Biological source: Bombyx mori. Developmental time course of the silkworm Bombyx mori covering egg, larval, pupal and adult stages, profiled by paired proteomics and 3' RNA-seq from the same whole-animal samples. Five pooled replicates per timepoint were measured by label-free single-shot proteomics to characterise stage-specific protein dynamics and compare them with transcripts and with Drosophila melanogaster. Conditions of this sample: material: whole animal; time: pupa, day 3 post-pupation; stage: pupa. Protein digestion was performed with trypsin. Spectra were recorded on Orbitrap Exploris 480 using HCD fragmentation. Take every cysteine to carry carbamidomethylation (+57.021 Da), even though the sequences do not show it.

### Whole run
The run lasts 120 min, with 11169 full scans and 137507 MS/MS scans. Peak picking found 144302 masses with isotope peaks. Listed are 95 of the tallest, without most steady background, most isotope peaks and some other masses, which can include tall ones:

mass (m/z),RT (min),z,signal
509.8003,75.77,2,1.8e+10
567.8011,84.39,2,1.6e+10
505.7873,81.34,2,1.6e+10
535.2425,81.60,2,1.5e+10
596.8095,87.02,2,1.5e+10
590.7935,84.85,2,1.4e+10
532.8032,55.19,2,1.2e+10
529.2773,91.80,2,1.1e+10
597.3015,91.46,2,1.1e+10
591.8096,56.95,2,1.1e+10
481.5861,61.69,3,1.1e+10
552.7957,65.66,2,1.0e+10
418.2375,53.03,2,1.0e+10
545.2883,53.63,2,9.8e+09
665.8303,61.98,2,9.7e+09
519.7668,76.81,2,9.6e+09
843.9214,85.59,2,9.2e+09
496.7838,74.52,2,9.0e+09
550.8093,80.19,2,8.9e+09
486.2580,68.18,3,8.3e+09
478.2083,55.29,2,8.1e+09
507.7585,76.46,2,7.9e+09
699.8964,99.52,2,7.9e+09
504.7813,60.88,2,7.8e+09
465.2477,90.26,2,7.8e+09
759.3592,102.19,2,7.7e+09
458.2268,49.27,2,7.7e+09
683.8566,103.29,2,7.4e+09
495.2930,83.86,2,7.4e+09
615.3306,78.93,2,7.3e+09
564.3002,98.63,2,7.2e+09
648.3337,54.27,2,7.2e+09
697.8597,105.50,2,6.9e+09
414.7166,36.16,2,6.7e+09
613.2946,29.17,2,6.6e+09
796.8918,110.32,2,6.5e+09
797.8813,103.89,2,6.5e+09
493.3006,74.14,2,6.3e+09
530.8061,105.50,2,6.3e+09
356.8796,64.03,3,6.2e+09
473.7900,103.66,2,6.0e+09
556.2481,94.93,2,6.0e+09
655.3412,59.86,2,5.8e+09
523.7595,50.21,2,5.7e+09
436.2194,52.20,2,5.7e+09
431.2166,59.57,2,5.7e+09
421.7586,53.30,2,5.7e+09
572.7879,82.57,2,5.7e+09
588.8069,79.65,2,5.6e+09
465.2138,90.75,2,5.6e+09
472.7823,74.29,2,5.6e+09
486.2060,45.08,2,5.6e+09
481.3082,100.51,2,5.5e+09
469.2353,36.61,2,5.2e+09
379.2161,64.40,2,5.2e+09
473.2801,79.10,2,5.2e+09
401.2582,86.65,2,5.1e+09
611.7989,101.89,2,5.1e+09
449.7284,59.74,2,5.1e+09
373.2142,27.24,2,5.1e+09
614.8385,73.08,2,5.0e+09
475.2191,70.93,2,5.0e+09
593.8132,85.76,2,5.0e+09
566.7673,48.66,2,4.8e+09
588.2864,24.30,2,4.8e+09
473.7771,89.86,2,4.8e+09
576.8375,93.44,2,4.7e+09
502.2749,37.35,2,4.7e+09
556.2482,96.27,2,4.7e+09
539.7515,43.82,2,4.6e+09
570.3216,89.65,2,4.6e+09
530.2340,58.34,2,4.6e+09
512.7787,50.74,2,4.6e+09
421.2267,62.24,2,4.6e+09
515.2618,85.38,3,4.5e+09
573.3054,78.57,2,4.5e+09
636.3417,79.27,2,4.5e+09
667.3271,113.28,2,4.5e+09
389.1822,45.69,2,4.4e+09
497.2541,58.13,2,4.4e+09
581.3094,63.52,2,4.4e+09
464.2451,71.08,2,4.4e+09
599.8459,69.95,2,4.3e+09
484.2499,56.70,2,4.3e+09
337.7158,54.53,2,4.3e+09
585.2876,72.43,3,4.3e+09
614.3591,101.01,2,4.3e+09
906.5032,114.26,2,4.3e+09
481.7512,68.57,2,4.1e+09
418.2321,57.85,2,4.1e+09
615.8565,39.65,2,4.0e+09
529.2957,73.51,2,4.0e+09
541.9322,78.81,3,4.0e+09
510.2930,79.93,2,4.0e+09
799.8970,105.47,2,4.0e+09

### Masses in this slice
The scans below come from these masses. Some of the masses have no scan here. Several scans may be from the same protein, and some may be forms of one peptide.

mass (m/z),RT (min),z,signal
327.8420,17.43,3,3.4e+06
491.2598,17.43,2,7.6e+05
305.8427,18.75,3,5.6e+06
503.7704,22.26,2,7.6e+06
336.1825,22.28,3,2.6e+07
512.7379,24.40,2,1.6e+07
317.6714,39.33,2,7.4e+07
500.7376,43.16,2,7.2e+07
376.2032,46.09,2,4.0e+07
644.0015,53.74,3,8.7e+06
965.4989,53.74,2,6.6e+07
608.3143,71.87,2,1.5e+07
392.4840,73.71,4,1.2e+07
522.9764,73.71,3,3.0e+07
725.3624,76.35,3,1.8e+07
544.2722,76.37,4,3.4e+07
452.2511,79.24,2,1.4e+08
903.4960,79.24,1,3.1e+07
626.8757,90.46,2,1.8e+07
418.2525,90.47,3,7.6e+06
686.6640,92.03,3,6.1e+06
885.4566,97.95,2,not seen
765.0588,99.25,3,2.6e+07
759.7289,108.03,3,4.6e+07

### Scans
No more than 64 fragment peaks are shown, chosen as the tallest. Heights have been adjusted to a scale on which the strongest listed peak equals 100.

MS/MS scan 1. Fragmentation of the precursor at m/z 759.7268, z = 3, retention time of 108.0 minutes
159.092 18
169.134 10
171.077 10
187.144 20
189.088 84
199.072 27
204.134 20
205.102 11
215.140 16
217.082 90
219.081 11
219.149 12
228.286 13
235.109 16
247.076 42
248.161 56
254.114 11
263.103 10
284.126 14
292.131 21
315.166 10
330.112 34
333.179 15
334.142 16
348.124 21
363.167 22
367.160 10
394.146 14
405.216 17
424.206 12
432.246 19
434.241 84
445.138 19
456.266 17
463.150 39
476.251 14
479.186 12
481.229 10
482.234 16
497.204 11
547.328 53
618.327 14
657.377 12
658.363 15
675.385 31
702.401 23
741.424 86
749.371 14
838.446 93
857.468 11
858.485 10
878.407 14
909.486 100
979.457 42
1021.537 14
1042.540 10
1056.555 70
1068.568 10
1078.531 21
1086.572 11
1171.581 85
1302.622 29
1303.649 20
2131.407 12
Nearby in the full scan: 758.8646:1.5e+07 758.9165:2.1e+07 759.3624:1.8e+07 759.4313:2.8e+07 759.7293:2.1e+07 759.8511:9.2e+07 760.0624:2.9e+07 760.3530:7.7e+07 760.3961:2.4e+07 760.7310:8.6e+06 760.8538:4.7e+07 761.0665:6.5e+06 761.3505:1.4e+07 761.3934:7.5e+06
Fragment matches:
159.092: immonium W
204.134: y2
219.149: a2
315.166: y3-H2O
333.179: y3
432.246: y4
481.229: y8-H2O++
618.327: y5
702.401: b6
749.371: y6
878.407: y7
979.457: y8
1056.555: y19-H2O++
1068.568: b10-H2O
1078.531: y9
1086.572: b10
Peptide candidates:
#1 FVKPVMPGETLVTEMWVEGK 0.99
Protein: Peroxisomal multifunctional enzyme type 2 (101745499, A0A8R2AN00)
Probable second peptide in the scan: NTMDFAYQLWTK [z=2] - y2 248.161, y3 434.241, y4 547.328, y5 675.385, y6 838.446, y7 909.486, y9 1171.581, y10 1302.622

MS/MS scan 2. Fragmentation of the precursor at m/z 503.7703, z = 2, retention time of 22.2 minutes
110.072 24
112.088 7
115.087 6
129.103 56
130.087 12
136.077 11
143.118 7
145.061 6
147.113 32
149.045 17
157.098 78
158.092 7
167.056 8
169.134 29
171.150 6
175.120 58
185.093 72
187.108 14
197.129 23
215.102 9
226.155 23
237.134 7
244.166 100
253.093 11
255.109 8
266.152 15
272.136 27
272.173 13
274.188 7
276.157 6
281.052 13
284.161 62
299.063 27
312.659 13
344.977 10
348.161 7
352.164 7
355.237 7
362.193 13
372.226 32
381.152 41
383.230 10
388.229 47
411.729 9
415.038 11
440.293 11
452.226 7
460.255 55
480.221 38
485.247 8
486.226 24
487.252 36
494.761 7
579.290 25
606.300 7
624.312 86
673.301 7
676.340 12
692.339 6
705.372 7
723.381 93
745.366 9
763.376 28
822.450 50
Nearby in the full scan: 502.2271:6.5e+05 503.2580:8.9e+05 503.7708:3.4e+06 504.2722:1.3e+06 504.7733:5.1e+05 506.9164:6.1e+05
Fragment matches:
110.072: immonium H
129.103: y1-H2O
130.087: y1-NH3
147.113: y1
157.098: a2
169.134: int. PV-CO
185.093: b2
197.129: int. PV
226.155: y2-H2O
237.134: int. VH
244.166: y2
253.093: int. HD
266.152: b3-H2O
284.161: b3
312.659: y6++
352.164: int. VHD
355.237: a4
362.193: y7++
372.226: y4
381.152: int. HDGA
383.230: b4
411.729: y8++
460.255: y9++
487.252: y5
494.761: parent-H2O++
606.300: y6-H2O
624.312: y6
692.339: b7
705.372: y7-H2O
723.381: y7
745.366: b8-H2O
763.376: b8
822.450: y8
Peptide candidates:
#1 SPVVHDGAPK 0.99
Protein: Peroxisomal multifunctional enzyme type 2 (101745499, A0A8R2AN00)

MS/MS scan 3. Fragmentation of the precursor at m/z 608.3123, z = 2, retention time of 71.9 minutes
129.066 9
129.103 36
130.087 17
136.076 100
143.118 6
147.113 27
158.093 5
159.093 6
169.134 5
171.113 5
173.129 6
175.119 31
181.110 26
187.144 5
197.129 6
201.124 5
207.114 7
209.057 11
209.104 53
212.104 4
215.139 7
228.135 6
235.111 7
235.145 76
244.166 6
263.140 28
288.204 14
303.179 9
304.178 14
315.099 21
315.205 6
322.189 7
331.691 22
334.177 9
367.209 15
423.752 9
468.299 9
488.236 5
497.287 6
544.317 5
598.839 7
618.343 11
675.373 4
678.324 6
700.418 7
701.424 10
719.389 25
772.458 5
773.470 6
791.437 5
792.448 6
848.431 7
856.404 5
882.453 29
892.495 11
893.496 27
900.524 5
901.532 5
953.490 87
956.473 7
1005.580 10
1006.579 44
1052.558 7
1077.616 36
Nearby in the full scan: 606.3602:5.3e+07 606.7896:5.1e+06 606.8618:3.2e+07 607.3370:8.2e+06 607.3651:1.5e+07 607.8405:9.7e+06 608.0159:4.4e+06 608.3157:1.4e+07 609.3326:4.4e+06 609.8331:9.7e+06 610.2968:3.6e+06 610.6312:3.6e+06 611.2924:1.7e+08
Fragment matches:
136.076: immonium Y
143.118: int. VA-CO
158.093: y1-NH3
171.113: int. VA
175.119: y1
235.145: a2
263.140: b2
288.204: y2
334.177: b3
618.343: y5
719.389: y6
882.453: y7
953.490: y8
1052.558: y9
Peptide candidates:
#1 YVAYTCGLIR 0.99
Protein: Trafficking protein particle complex subunit 6B (733029, Q1HPK2)

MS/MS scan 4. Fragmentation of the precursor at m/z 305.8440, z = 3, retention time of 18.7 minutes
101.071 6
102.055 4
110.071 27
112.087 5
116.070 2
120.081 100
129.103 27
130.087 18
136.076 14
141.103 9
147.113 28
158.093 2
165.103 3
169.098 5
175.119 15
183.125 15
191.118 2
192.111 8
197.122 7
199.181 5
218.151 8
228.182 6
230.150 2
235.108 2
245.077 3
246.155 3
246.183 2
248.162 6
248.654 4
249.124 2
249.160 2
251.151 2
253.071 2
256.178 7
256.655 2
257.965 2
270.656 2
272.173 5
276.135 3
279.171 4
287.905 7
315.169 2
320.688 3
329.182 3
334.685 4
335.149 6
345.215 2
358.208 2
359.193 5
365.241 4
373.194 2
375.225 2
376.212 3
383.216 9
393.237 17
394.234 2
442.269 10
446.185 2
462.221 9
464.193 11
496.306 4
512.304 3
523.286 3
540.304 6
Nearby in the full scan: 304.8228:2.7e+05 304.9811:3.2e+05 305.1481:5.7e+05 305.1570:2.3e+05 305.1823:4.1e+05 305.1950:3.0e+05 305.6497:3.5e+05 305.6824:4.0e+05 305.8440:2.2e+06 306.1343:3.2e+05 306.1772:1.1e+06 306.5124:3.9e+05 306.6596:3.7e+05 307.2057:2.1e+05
Fragment matches:
101.071: immonium Q
110.071: immonium H
112.087: immonium R-NH3
116.070: y2-NH3++
120.081: b2-NH3++
129.103: y1-H2O
130.087: y1-NH3
147.113: y1
197.122: b3++
228.182: a2
230.150: y2-H2O
248.162: y2
256.178: b2
270.656: b4++
276.135: int. FQ
334.685: b5++
358.208: y3-H2O
359.193: y3-NH3
365.241: a3
375.225: b3-H2O
376.212: y3
393.237: b3
523.286: y4
540.304: b4
Peptide candidates:
#1 RVHFQTK 0.99
Protein: Peroxisomal multifunctional enzyme type 2 (101745499, A0A8R2AN00)

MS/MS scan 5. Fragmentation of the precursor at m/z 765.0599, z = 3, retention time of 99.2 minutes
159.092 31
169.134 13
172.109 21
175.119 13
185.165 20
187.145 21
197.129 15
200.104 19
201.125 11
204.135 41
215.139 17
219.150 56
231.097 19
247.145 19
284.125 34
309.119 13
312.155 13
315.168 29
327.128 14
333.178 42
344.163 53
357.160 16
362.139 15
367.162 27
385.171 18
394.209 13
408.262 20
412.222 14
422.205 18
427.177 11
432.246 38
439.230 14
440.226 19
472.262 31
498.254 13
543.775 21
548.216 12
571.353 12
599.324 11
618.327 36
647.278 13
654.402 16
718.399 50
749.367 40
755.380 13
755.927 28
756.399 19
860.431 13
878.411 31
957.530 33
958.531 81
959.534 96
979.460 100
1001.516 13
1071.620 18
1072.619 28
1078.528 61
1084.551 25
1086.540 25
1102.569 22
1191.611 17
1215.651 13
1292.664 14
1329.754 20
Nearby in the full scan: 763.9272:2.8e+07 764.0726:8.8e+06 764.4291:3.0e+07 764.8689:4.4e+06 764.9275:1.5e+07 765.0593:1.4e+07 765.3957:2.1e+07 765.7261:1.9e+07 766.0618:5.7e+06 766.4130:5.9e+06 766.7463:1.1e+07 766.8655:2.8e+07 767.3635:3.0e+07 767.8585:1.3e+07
Against scan 1, this peptide measures about 16.00 Da heavier. Recurring here: scan 1's y2, y3, y4, y5, y6, y7, y8 and y9. Moved by the same mass: scan 1's b6 to 718.399, b10 to 1102.569.
Fragment matches:
159.092: immonium W
169.134: int. PV-CO
187.145: int. TL-CO
197.129: int. PV
201.125: int. VT
204.135: y2
215.139: int. TL
219.150: a2
231.097: int. ET
247.145: b2
284.125: int. PGE
315.168: y3-H2O
333.178: y3
344.163: int. PVM[Oxidation]
362.139: int. TEM
385.171: int. PGET
432.246: y4
472.262: int. KPVM[Oxidation]
498.254: int. PGETL
548.216: int. TEMW
599.324: b11-H2O++
618.327: y5
654.402: b6-CH4SO
718.399: b6
749.367: y6
878.411: y7
979.460: y8
1001.516: b9
1078.528: y9
1084.551: b10-H2O
1102.569: b10
1191.611: y10
1215.651: b11
1292.664: y11
Peptide candidates:
#1 FVKPVM[Oxidation]PGETLVTEMWVEGK 0.99
Protein: Peroxisomal multifunctional enzyme type 2 (101745499, A0A8R2AN00)

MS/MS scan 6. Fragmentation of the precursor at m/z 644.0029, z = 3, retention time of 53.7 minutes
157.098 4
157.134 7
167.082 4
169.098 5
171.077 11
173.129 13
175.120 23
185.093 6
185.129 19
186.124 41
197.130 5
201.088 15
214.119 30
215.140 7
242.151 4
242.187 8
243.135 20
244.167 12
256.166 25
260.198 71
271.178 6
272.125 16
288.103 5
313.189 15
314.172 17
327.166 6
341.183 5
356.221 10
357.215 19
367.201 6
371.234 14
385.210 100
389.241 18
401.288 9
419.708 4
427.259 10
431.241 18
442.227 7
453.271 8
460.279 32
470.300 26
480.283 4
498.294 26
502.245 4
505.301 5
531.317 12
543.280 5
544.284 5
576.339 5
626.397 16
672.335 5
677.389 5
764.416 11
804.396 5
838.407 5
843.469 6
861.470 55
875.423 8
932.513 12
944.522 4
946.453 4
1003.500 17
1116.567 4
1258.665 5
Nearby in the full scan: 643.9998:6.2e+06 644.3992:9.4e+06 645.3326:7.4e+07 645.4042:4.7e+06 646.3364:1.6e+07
Fragment matches:
186.124: a2
214.119: b2
242.187: y2-H2O
260.198: y2
272.125: int. SPS
313.189: b3
327.166: int. PSAA
357.215: int. VVSA
431.241: y9++
505.301: y5
576.339: y6
672.335: b8
677.389: y7
764.416: y8
838.407: b10-H2O
843.469: y9-H2O
861.470: y9
932.513: y10
1258.665: y14
Peptide candidates:
#1 NVVSAGGSPSAAAPSTASGTLK 0.90
Protein: Peroxisomal multifunctional enzyme type 2 (101745499, A0A8R2AN00)

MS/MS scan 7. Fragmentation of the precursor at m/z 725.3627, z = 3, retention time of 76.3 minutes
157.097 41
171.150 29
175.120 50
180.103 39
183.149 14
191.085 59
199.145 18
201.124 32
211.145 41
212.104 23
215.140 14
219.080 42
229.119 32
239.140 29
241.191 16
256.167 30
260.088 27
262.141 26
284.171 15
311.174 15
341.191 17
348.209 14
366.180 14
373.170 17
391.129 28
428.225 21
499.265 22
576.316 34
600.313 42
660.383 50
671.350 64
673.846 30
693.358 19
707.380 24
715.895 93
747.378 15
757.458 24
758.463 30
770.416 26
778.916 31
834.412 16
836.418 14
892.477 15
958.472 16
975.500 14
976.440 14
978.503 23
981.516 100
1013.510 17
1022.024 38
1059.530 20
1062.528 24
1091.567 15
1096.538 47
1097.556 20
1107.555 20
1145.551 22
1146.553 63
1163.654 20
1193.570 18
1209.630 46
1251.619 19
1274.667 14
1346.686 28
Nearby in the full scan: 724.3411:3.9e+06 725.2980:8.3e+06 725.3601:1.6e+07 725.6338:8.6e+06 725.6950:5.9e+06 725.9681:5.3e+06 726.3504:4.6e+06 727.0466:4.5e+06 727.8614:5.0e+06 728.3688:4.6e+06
Fragment matches:
191.085: a2
219.080: b2
260.088: int. SGD
284.171: y2
311.174: int. PNV
341.191: y3
366.180: int. HID
391.129: b4
428.225: y4
499.265: y5
576.316: int. PLHID
600.313: y6
671.350: y7
673.846: y13++
770.416: y8
778.916: y15++
892.477: y17++
978.503: y19++
981.516: y10
1013.510: y20-NH3++
1022.024: y20++
1096.538: y11
1193.570: b11
1209.630: y12
1346.686: y13
Peptide candidates:
#1 MSGDLNPLHIDPNVATASGHK 0.99
Protein: Peroxisomal multifunctional enzyme type 2 (101745499, A0A8R2AN00)

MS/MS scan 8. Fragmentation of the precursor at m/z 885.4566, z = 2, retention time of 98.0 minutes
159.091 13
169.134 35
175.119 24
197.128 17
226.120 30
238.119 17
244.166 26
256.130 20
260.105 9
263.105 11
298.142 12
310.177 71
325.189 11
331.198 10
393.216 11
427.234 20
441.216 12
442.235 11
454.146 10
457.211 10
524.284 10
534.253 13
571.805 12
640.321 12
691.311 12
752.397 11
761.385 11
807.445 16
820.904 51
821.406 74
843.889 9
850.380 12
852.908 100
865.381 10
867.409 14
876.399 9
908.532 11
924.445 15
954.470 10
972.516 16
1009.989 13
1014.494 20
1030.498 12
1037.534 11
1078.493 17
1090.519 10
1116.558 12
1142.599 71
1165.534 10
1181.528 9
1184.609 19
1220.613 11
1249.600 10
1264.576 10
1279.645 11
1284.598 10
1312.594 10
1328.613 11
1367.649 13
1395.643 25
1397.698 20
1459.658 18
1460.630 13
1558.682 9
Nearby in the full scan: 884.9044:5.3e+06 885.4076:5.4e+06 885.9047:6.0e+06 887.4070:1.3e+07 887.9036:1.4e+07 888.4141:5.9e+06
Fragment matches:
256.130: b3-H2O
534.253: y5
761.385: y7
924.445: y8
1037.534: y9
1184.609: y10
1397.698: y13
Peptide candidates:
#1 ATTVGGVFLYNITDNGK 0.90
Protein: Peroxisomal multifunctional enzyme type 2 (101745499, A0A8R2AN00)

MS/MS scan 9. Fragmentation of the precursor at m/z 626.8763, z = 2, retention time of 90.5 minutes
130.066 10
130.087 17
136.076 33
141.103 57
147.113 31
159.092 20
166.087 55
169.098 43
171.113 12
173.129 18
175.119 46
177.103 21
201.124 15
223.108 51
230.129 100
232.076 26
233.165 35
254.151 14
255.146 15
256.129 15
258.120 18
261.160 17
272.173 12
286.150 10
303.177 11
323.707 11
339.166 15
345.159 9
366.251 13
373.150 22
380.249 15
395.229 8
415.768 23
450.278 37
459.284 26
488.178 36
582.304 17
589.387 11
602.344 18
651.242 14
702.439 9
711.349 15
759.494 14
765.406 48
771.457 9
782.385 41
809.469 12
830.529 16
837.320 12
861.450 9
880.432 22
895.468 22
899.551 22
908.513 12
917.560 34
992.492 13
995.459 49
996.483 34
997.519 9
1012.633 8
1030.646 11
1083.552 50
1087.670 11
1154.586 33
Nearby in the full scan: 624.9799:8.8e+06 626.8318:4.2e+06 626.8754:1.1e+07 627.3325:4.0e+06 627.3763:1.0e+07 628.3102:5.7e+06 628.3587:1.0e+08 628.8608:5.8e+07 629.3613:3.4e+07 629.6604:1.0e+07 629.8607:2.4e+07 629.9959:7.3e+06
Fragment matches:
166.087: y1
223.108: y2
323.707: b6++
380.249: b7++
415.768: b8++
450.278: b9-H2O++
459.284: b9++
589.387: b5
759.494: b7
830.529: b8
899.551: b9-H2O
917.560: b9
1012.633: b10-H2O
1030.646: b10
1087.670: b11
Peptide candidates:
#1 KPILHGLASLGF 0.99
Protein: Peroxisomal multifunctional enzyme type 2 (101745499, A0A8R2AN00)

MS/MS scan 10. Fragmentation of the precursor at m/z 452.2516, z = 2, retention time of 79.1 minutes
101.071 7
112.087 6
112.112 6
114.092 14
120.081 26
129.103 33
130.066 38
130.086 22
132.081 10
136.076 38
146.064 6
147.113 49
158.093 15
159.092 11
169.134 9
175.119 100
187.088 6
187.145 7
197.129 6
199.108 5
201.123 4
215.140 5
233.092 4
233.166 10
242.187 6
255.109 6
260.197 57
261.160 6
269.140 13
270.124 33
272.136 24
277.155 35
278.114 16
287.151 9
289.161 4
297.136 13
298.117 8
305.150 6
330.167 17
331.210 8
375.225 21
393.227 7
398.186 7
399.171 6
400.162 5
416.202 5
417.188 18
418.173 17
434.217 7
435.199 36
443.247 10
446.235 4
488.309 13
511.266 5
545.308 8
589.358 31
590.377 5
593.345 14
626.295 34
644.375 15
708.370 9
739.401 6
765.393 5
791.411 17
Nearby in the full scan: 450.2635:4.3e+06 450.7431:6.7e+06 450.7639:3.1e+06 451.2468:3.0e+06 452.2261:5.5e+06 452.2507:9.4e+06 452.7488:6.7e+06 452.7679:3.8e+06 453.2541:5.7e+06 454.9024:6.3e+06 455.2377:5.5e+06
Fragment matches:
101.071: a1
129.103: y1-H2O
130.086: y1-NH3
147.113: y1
159.092: immonium W
242.187: y2-H2O
260.197: y2
287.151: a2
297.136: b2-H2O
298.117: b2-NH3
330.167: int. TLD
375.225: y3
398.186: b3-H2O
399.171: b3-NH3
443.247: parent-H2O++
488.309: y4
511.266: b4-H2O
589.358: y5
626.295: b5-H2O
Peptide candidates:
#1 QWTLDLK 0.99
Protein: Peroxisomal multifunctional enzyme type 2 (101745499, A0A8R2AN00)
Probable second peptide in the scan: LFVVDVGR [z=2] - y1 175.119, b2 261.160, y3 331.210, y4 446.235, y5 545.308, y6 644.375

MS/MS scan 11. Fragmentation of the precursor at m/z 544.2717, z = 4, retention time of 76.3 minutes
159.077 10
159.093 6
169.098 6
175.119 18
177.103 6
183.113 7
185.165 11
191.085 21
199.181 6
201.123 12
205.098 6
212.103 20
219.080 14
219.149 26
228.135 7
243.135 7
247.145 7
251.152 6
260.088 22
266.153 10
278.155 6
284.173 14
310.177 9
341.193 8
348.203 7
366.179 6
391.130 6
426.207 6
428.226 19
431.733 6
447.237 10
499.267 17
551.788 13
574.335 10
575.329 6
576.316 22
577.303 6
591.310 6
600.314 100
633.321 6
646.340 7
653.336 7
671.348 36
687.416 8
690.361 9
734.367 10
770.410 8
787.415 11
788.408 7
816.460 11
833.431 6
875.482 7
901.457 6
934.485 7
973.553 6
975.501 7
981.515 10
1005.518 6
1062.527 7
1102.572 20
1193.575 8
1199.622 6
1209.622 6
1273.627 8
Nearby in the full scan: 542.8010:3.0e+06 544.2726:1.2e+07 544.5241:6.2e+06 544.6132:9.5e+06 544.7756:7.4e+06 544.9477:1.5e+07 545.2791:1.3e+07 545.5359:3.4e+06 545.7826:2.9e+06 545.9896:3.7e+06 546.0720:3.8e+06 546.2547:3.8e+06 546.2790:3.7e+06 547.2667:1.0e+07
The same neutral mass as scan 7, in a different charge state and at about the same time. Shared peaks include that scan's y3, y4, y5, y6, y7, y8, y10 and y12.
Fragment matches:
191.085: a2
219.080: b2
260.088: int. SGD
284.173: y2
341.193: y3
348.203: int. PLH
366.179: y11+++
391.130: b4
428.226: y4
499.267: y5
576.316: int. PLHID
600.314: y6
653.336: y7-H2O
671.348: y7
770.410: y8
981.515: y10
1193.575: b11
1209.622: y12
Peptide candidates:
#1 MSGDLNPLHIDPNVATASGHK 0.99
Protein: Peroxisomal multifunctional enzyme type 2 (101745499, A0A8R2AN00)
Probable second peptide in the scan: VFGEPPATVTWHYK [z=3] - b2 247.145, y2 310.177, y3 447.237, y5 734.367, y6 833.431, y7 934.485, y8 1005.518, y9 1102.572, y10 1199.622

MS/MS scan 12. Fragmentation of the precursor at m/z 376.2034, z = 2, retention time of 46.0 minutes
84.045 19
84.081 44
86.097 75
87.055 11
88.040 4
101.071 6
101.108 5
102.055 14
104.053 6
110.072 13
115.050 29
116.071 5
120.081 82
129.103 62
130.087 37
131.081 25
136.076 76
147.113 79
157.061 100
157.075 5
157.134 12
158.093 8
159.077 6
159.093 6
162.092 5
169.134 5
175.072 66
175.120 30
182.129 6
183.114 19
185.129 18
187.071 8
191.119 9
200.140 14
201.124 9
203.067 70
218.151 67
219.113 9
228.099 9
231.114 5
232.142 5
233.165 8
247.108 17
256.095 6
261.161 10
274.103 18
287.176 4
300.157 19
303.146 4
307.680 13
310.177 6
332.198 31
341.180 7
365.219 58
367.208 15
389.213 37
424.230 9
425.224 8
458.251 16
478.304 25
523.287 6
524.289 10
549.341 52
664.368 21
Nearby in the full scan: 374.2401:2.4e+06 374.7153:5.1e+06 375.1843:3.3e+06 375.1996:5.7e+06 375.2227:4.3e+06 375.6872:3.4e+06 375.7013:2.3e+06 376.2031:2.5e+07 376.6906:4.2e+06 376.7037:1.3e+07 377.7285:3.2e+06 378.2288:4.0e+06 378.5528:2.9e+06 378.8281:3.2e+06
Fragment matches:
84.081: immonium K-NH3
86.097: immonium L/I
88.040: immonium D
101.108: immonium K
120.081: immonium F
129.103: y1-H2O
130.087: y1-NH3
147.113: y1
157.134: int. AL-CO
159.077: int. DA-CO
175.072: a2
185.129: int. AL
187.071: int. DA
191.119: int. FA-CO
200.140: y2-H2O
201.124: y2-NH3
203.067: b2
218.151: y2
219.113: int. FA
233.165: int. LF-CO
256.095: b3-H2O
261.161: int. LF
274.103: b3
300.157: int. DAL
332.198: int. ALF
365.219: y3
478.304: y4
549.341: y5
664.368: y6
Peptide candidates:
#1 SDALFAK 0.99
Protein: Peroxisomal multifunctional enzyme type 2 (101745499, A0A8R2AN00)

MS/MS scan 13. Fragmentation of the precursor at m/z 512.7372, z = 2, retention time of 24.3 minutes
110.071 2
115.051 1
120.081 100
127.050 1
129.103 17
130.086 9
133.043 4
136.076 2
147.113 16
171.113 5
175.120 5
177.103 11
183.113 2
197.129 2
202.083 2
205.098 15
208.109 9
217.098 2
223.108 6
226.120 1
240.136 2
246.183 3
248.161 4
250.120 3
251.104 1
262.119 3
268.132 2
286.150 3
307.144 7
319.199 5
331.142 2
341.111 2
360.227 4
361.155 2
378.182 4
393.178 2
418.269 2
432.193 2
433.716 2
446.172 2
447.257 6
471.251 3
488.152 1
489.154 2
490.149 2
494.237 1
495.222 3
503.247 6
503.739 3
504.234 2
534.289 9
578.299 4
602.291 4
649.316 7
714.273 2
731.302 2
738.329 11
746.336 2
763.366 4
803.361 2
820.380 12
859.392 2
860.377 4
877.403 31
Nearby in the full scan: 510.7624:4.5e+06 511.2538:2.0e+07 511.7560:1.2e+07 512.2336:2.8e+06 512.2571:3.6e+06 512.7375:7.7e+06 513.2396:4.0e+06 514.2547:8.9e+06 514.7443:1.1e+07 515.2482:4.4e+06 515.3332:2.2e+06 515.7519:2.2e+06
Fragment matches:
115.051: int. GG
120.081: immonium F
129.103: y1-H2O
130.086: y1-NH3
147.113: y1
177.103: a2
202.083: int. SN
205.098: b2
246.183: y2
262.119: b3
360.227: y3
447.257: y4
503.739: parent-H2O++
534.289: y5
649.316: y6
746.336: y7-NH3
763.366: y7
803.361: y8-NH3
820.380: y8
859.392: y9-H2O
860.377: y9-NH3
877.403: y9
Peptide candidates:
#1 FGGNDSSNVK 0.99
Protein: Peroxisomal multifunctional enzyme type 2 (101745499, A0A8R2AN00)

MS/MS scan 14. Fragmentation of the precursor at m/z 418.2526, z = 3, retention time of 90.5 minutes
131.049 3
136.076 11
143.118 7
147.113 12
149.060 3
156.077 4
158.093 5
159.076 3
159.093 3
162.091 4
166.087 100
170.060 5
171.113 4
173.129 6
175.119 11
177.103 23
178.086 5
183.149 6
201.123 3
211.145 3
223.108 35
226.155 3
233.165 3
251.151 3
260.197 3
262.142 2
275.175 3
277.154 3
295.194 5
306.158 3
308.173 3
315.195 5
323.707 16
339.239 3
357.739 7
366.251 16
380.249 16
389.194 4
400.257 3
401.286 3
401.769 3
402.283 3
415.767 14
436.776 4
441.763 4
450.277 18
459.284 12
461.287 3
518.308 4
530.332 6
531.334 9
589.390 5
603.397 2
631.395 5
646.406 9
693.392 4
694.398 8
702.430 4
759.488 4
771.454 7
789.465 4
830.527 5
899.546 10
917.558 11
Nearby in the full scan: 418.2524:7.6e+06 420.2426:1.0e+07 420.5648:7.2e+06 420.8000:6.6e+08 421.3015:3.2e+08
The same neutral mass as scan 9, at another charge and at about the same time. Shared peaks include that scan's b7, b7++, b8, b8++, b9, b9++, y1 and y2.
Fragment matches:
143.118: int. GL-CO
159.076: int. AS
166.087: y1
171.113: int. GL
173.129: int. SL-CO
183.149: int. PI-CO
201.123: int. SL
211.145: int. PI
223.108: y2
226.155: b2
251.151: int. LH
295.194: b5++
308.173: int. LHG
315.195: b6-NH3++
323.707: b6++
339.239: b3
380.249: b7++
415.767: b8++
450.277: b9-H2O++
459.284: b9++
461.287: int. PILH
518.308: int. PILHG
589.390: b5
631.395: int. PILHGL
646.406: b6
759.488: b7
830.527: b8
899.546: b9-H2O
917.558: b9
Peptide candidates:
#1 KPILHGLASLGF 0.99
Protein: Peroxisomal multifunctional enzyme type 2 (101745499, A0A8R2AN00)

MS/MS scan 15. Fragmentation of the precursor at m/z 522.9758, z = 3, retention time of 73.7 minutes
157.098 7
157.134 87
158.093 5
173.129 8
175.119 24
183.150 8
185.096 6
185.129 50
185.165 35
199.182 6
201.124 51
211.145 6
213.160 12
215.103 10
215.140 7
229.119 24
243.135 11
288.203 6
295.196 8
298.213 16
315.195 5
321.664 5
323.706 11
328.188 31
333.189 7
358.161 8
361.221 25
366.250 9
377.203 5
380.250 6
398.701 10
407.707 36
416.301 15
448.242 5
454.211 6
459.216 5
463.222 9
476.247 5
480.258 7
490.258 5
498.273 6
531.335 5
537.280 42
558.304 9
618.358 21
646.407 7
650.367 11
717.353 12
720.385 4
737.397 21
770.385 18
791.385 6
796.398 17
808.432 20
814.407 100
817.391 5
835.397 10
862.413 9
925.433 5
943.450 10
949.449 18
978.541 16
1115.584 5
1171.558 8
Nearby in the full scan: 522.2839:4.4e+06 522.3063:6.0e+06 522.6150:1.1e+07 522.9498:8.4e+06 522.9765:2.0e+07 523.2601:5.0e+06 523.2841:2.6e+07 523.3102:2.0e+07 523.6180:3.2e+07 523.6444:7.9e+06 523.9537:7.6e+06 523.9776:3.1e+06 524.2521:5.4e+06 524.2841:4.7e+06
Against scan 9, the neutral mass is about 314.17 Da heavier. The peaks in common include that scan's b6++ and b7++. Shifted by that mass: that scan's y1 to 480.258 (y4 here), y2 to 537.280 (y5 here).
Fragment matches:
158.093: y1-NH3
175.119: y1
295.196: b5++
315.195: b6-NH3++
323.706: b6++
333.189: y3
380.250: b7++
480.258: y4
537.280: y5
558.304: y11++
646.407: b6
650.367: y6
737.397: y7
808.432: y8
978.541: y10
Peptide candidates:
#1 KPILHGLASLGFSAR 0.99
Protein: Peroxisomal multifunctional enzyme type 2 (101745499, A0A8R2AN00)

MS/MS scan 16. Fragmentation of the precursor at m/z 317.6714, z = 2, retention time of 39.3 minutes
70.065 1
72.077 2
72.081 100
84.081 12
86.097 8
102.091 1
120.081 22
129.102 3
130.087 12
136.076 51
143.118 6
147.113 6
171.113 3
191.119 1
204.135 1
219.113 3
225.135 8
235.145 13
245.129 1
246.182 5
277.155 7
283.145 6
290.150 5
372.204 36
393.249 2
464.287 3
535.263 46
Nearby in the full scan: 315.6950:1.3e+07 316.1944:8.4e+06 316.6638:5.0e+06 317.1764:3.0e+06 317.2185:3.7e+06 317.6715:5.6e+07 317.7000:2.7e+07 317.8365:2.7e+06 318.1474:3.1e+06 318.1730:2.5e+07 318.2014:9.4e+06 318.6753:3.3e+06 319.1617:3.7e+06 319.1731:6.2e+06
Fragment matches: -
Peptide candidates: none found

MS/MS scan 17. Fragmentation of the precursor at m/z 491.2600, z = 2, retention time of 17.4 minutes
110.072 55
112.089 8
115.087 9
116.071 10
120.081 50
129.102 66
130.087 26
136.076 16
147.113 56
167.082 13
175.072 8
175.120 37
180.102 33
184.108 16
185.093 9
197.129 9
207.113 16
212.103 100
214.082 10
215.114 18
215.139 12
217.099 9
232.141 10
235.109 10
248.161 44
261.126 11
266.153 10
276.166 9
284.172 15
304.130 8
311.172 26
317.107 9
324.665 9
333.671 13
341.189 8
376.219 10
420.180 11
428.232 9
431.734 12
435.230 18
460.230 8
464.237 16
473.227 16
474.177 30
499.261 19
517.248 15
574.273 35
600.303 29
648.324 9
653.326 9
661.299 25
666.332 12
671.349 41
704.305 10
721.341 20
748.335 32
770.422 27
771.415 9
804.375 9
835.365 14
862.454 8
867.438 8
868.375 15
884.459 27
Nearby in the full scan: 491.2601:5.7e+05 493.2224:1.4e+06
Compared with scan 11, this peptide measures about 1192.55 Da lighter. Recurring here: scan 11's y2, y3, y4, y5, y6, y7 and y8.
Fragment matches:
110.072: immonium H
129.102: y1-H2O
130.087: y1-NH3
147.113: y1
184.108: a2
212.103: b2
284.172: y2
311.172: b3
341.189: y3
428.232: y4
499.261: y5
600.303: y6
653.326: y7-H2O
671.349: y7
770.422: y8
867.438: y9-NH3
884.459: y9
Peptide candidates:
#1 PNVATASGHK 0.99
Protein: Peroxisomal multifunctional enzyme type 2 (101745499, A0A8R2AN00)

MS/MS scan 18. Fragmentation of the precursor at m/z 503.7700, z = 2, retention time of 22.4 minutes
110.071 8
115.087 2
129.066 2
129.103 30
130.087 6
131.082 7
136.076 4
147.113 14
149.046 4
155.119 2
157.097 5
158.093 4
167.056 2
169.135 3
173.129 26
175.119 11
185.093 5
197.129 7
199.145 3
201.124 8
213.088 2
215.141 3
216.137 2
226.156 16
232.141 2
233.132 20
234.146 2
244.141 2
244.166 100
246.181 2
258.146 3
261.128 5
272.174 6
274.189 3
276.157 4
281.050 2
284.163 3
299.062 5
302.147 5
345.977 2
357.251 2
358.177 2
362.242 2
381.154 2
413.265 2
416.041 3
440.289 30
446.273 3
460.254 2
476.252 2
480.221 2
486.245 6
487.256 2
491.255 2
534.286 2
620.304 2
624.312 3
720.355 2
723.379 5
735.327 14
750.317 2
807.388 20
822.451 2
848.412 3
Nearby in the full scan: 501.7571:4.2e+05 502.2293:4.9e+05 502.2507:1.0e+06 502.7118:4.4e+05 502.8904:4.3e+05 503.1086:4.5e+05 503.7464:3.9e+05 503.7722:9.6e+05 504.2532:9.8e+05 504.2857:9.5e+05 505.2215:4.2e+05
Same precursor as scan 2 and at about the same time. The peaks in common include scan 2's b3, y1, y2, y5, y6, y7, y8 and y9++.
Fragment matches:
110.071: immonium H
129.103: y1-H2O
130.087: y1-NH3
147.113: y1
157.097: a2
185.093: b2
226.156: y2-H2O
244.166: y2
284.163: b3
381.154: int. HDGA
460.254: y9++
487.256: y5
624.312: y6
723.379: y7
822.451: y8
Peptide candidates:
#1 SPVVHDGAPK 0.99
Protein: Peroxisomal multifunctional enzyme type 2 (101745499, A0A8R2AN00)

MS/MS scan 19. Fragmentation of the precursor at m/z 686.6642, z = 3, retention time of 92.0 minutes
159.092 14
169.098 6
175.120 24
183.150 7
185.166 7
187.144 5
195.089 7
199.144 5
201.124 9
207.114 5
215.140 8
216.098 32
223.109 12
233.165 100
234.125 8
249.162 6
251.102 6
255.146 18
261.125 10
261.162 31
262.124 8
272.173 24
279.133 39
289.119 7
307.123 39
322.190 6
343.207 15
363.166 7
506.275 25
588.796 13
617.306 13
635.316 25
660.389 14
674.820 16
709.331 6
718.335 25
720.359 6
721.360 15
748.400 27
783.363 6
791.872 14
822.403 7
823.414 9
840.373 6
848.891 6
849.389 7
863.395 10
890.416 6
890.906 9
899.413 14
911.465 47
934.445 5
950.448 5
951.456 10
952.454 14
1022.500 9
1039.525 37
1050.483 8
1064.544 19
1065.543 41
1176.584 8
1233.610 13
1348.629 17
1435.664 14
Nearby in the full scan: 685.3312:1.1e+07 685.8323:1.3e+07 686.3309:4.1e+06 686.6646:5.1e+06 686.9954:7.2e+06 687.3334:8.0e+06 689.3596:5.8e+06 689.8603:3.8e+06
Fragment matches:
169.098: int. AP
175.120: y1
187.144: int. LT-CO
195.089: int. GH
215.140: int. LT
216.098: int. TN
233.165: a2
255.146: y2-NH3
261.162: b2
272.173: y2
343.207: y3
363.166: int. TNF
506.275: y4
588.796: y9++
617.306: y10++
635.316: y5
674.820: y11++
709.331: y12-H2O++
718.335: y12++
748.400: y6
783.363: y13-NH3++
791.872: y13++
840.373: y14-NH3++
848.891: y14++
849.389: b14-H2O++
890.416: y15-H2O++
890.906: y15-NH3++
899.413: y15++
911.465: y7
1022.500: y8-NH3
1039.525: y8
1176.584: y9
1233.610: y10
1348.629: y11
1435.664: y12
Peptide candidates:
#1 FLTNFSN[Deamidated]GHQYLEYAPR 0.99
Protein: Trafficking protein particle complex subunit 6B (733029, Q1HPK2)

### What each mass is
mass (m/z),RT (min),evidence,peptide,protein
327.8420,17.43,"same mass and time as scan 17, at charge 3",PNVATASGHK,Peroxisomal multifunctional enzyme type 2 (A0A8R2AN00)
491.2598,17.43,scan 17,PNVATASGHK,Peroxisomal multifunctional enzyme type 2 (A0A8R2AN00)
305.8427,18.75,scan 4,RVHFQTK,Peroxisomal multifunctional enzyme type 2 (A0A8R2AN00)
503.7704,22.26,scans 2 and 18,SPVVHDGAPK,Peroxisomal multifunctional enzyme type 2 (A0A8R2AN00)
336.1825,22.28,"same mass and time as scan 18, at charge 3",SPVVHDGAPK,Peroxisomal multifunctional enzyme type 2 (A0A8R2AN00)
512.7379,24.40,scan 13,FGGNDSSNVK,Peroxisomal multifunctional enzyme type 2 (A0A8R2AN00)
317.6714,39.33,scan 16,unlabelled,-
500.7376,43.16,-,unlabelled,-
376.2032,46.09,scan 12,SDALFAK,Peroxisomal multifunctional enzyme type 2 (A0A8R2AN00)
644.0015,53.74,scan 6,NVVSAGGSPSAAAPSTASGTLK,Peroxisomal multifunctional enzyme type 2 (A0A8R2AN00)
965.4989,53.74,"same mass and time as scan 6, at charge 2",NVVSAGGSPSAAAPSTASGTLK,Peroxisomal multifunctional enzyme type 2 (A0A8R2AN00)
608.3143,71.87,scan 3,YVAYTCGLIR,Trafficking protein particle complex subunit 6B (Q1HPK2)
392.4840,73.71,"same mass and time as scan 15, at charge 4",KPILHGLASLGFSAR,Peroxisomal multifunctional enzyme type 2 (A0A8R2AN00)
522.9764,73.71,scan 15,KPILHGLASLGFSAR,Peroxisomal multifunctional enzyme type 2 (A0A8R2AN00)
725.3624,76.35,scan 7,MSGDLNPLHIDPNVATASGHK,Peroxisomal multifunctional enzyme type 2 (A0A8R2AN00)
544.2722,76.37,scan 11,MSGDLNPLHIDPNVATASGHK,Peroxisomal multifunctional enzyme type 2 (A0A8R2AN00)
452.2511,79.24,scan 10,QWTLDLK,Peroxisomal multifunctional enzyme type 2 (A0A8R2AN00)
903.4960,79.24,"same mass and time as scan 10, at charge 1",QWTLDLK,Peroxisomal multifunctional enzyme type 2 (A0A8R2AN00)
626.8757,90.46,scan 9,KPILHGLASLGF,Peroxisomal multifunctional enzyme type 2 (A0A8R2AN00)
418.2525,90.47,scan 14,KPILHGLASLGF,Peroxisomal multifunctional enzyme type 2 (A0A8R2AN00)
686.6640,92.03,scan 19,FLTNFSN[Deamidated]GHQYLEYAPR,Trafficking protein particle complex subunit 6B (Q1HPK2)
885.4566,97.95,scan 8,ATTVGGVFLYNITDNGK,Peroxisomal multifunctional enzyme type 2 (A0A8R2AN00)
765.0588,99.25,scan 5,FVKPVM[Oxidation]PGETLVTEMWVEGK,Peroxisomal multifunctional enzyme type 2 (A0A8R2AN00)
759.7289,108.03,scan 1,FVKPVMPGETLVTEMWVEGK,Peroxisomal multifunctional enzyme type 2 (A0A8R2AN00)

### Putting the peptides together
- Scans 1, 2, 4, 5, 6, 7, 8, 9, 10, 11, 12, 13, 14, 15, 17 and 18: 12 peptides of Peroxisomal multifunctional enzyme type 2 (101745499, A0A8R2AN00). These scans cover residues 490-525, 531-540, 546-572, 590-618, 630-646 and 650-666 of its 722 residues.
- Scans 3 and 19: 2 peptides of Trafficking protein particle complex subunit 6B (733029, Q1HPK2). These scans cover residues 102-128 of its 159 residues.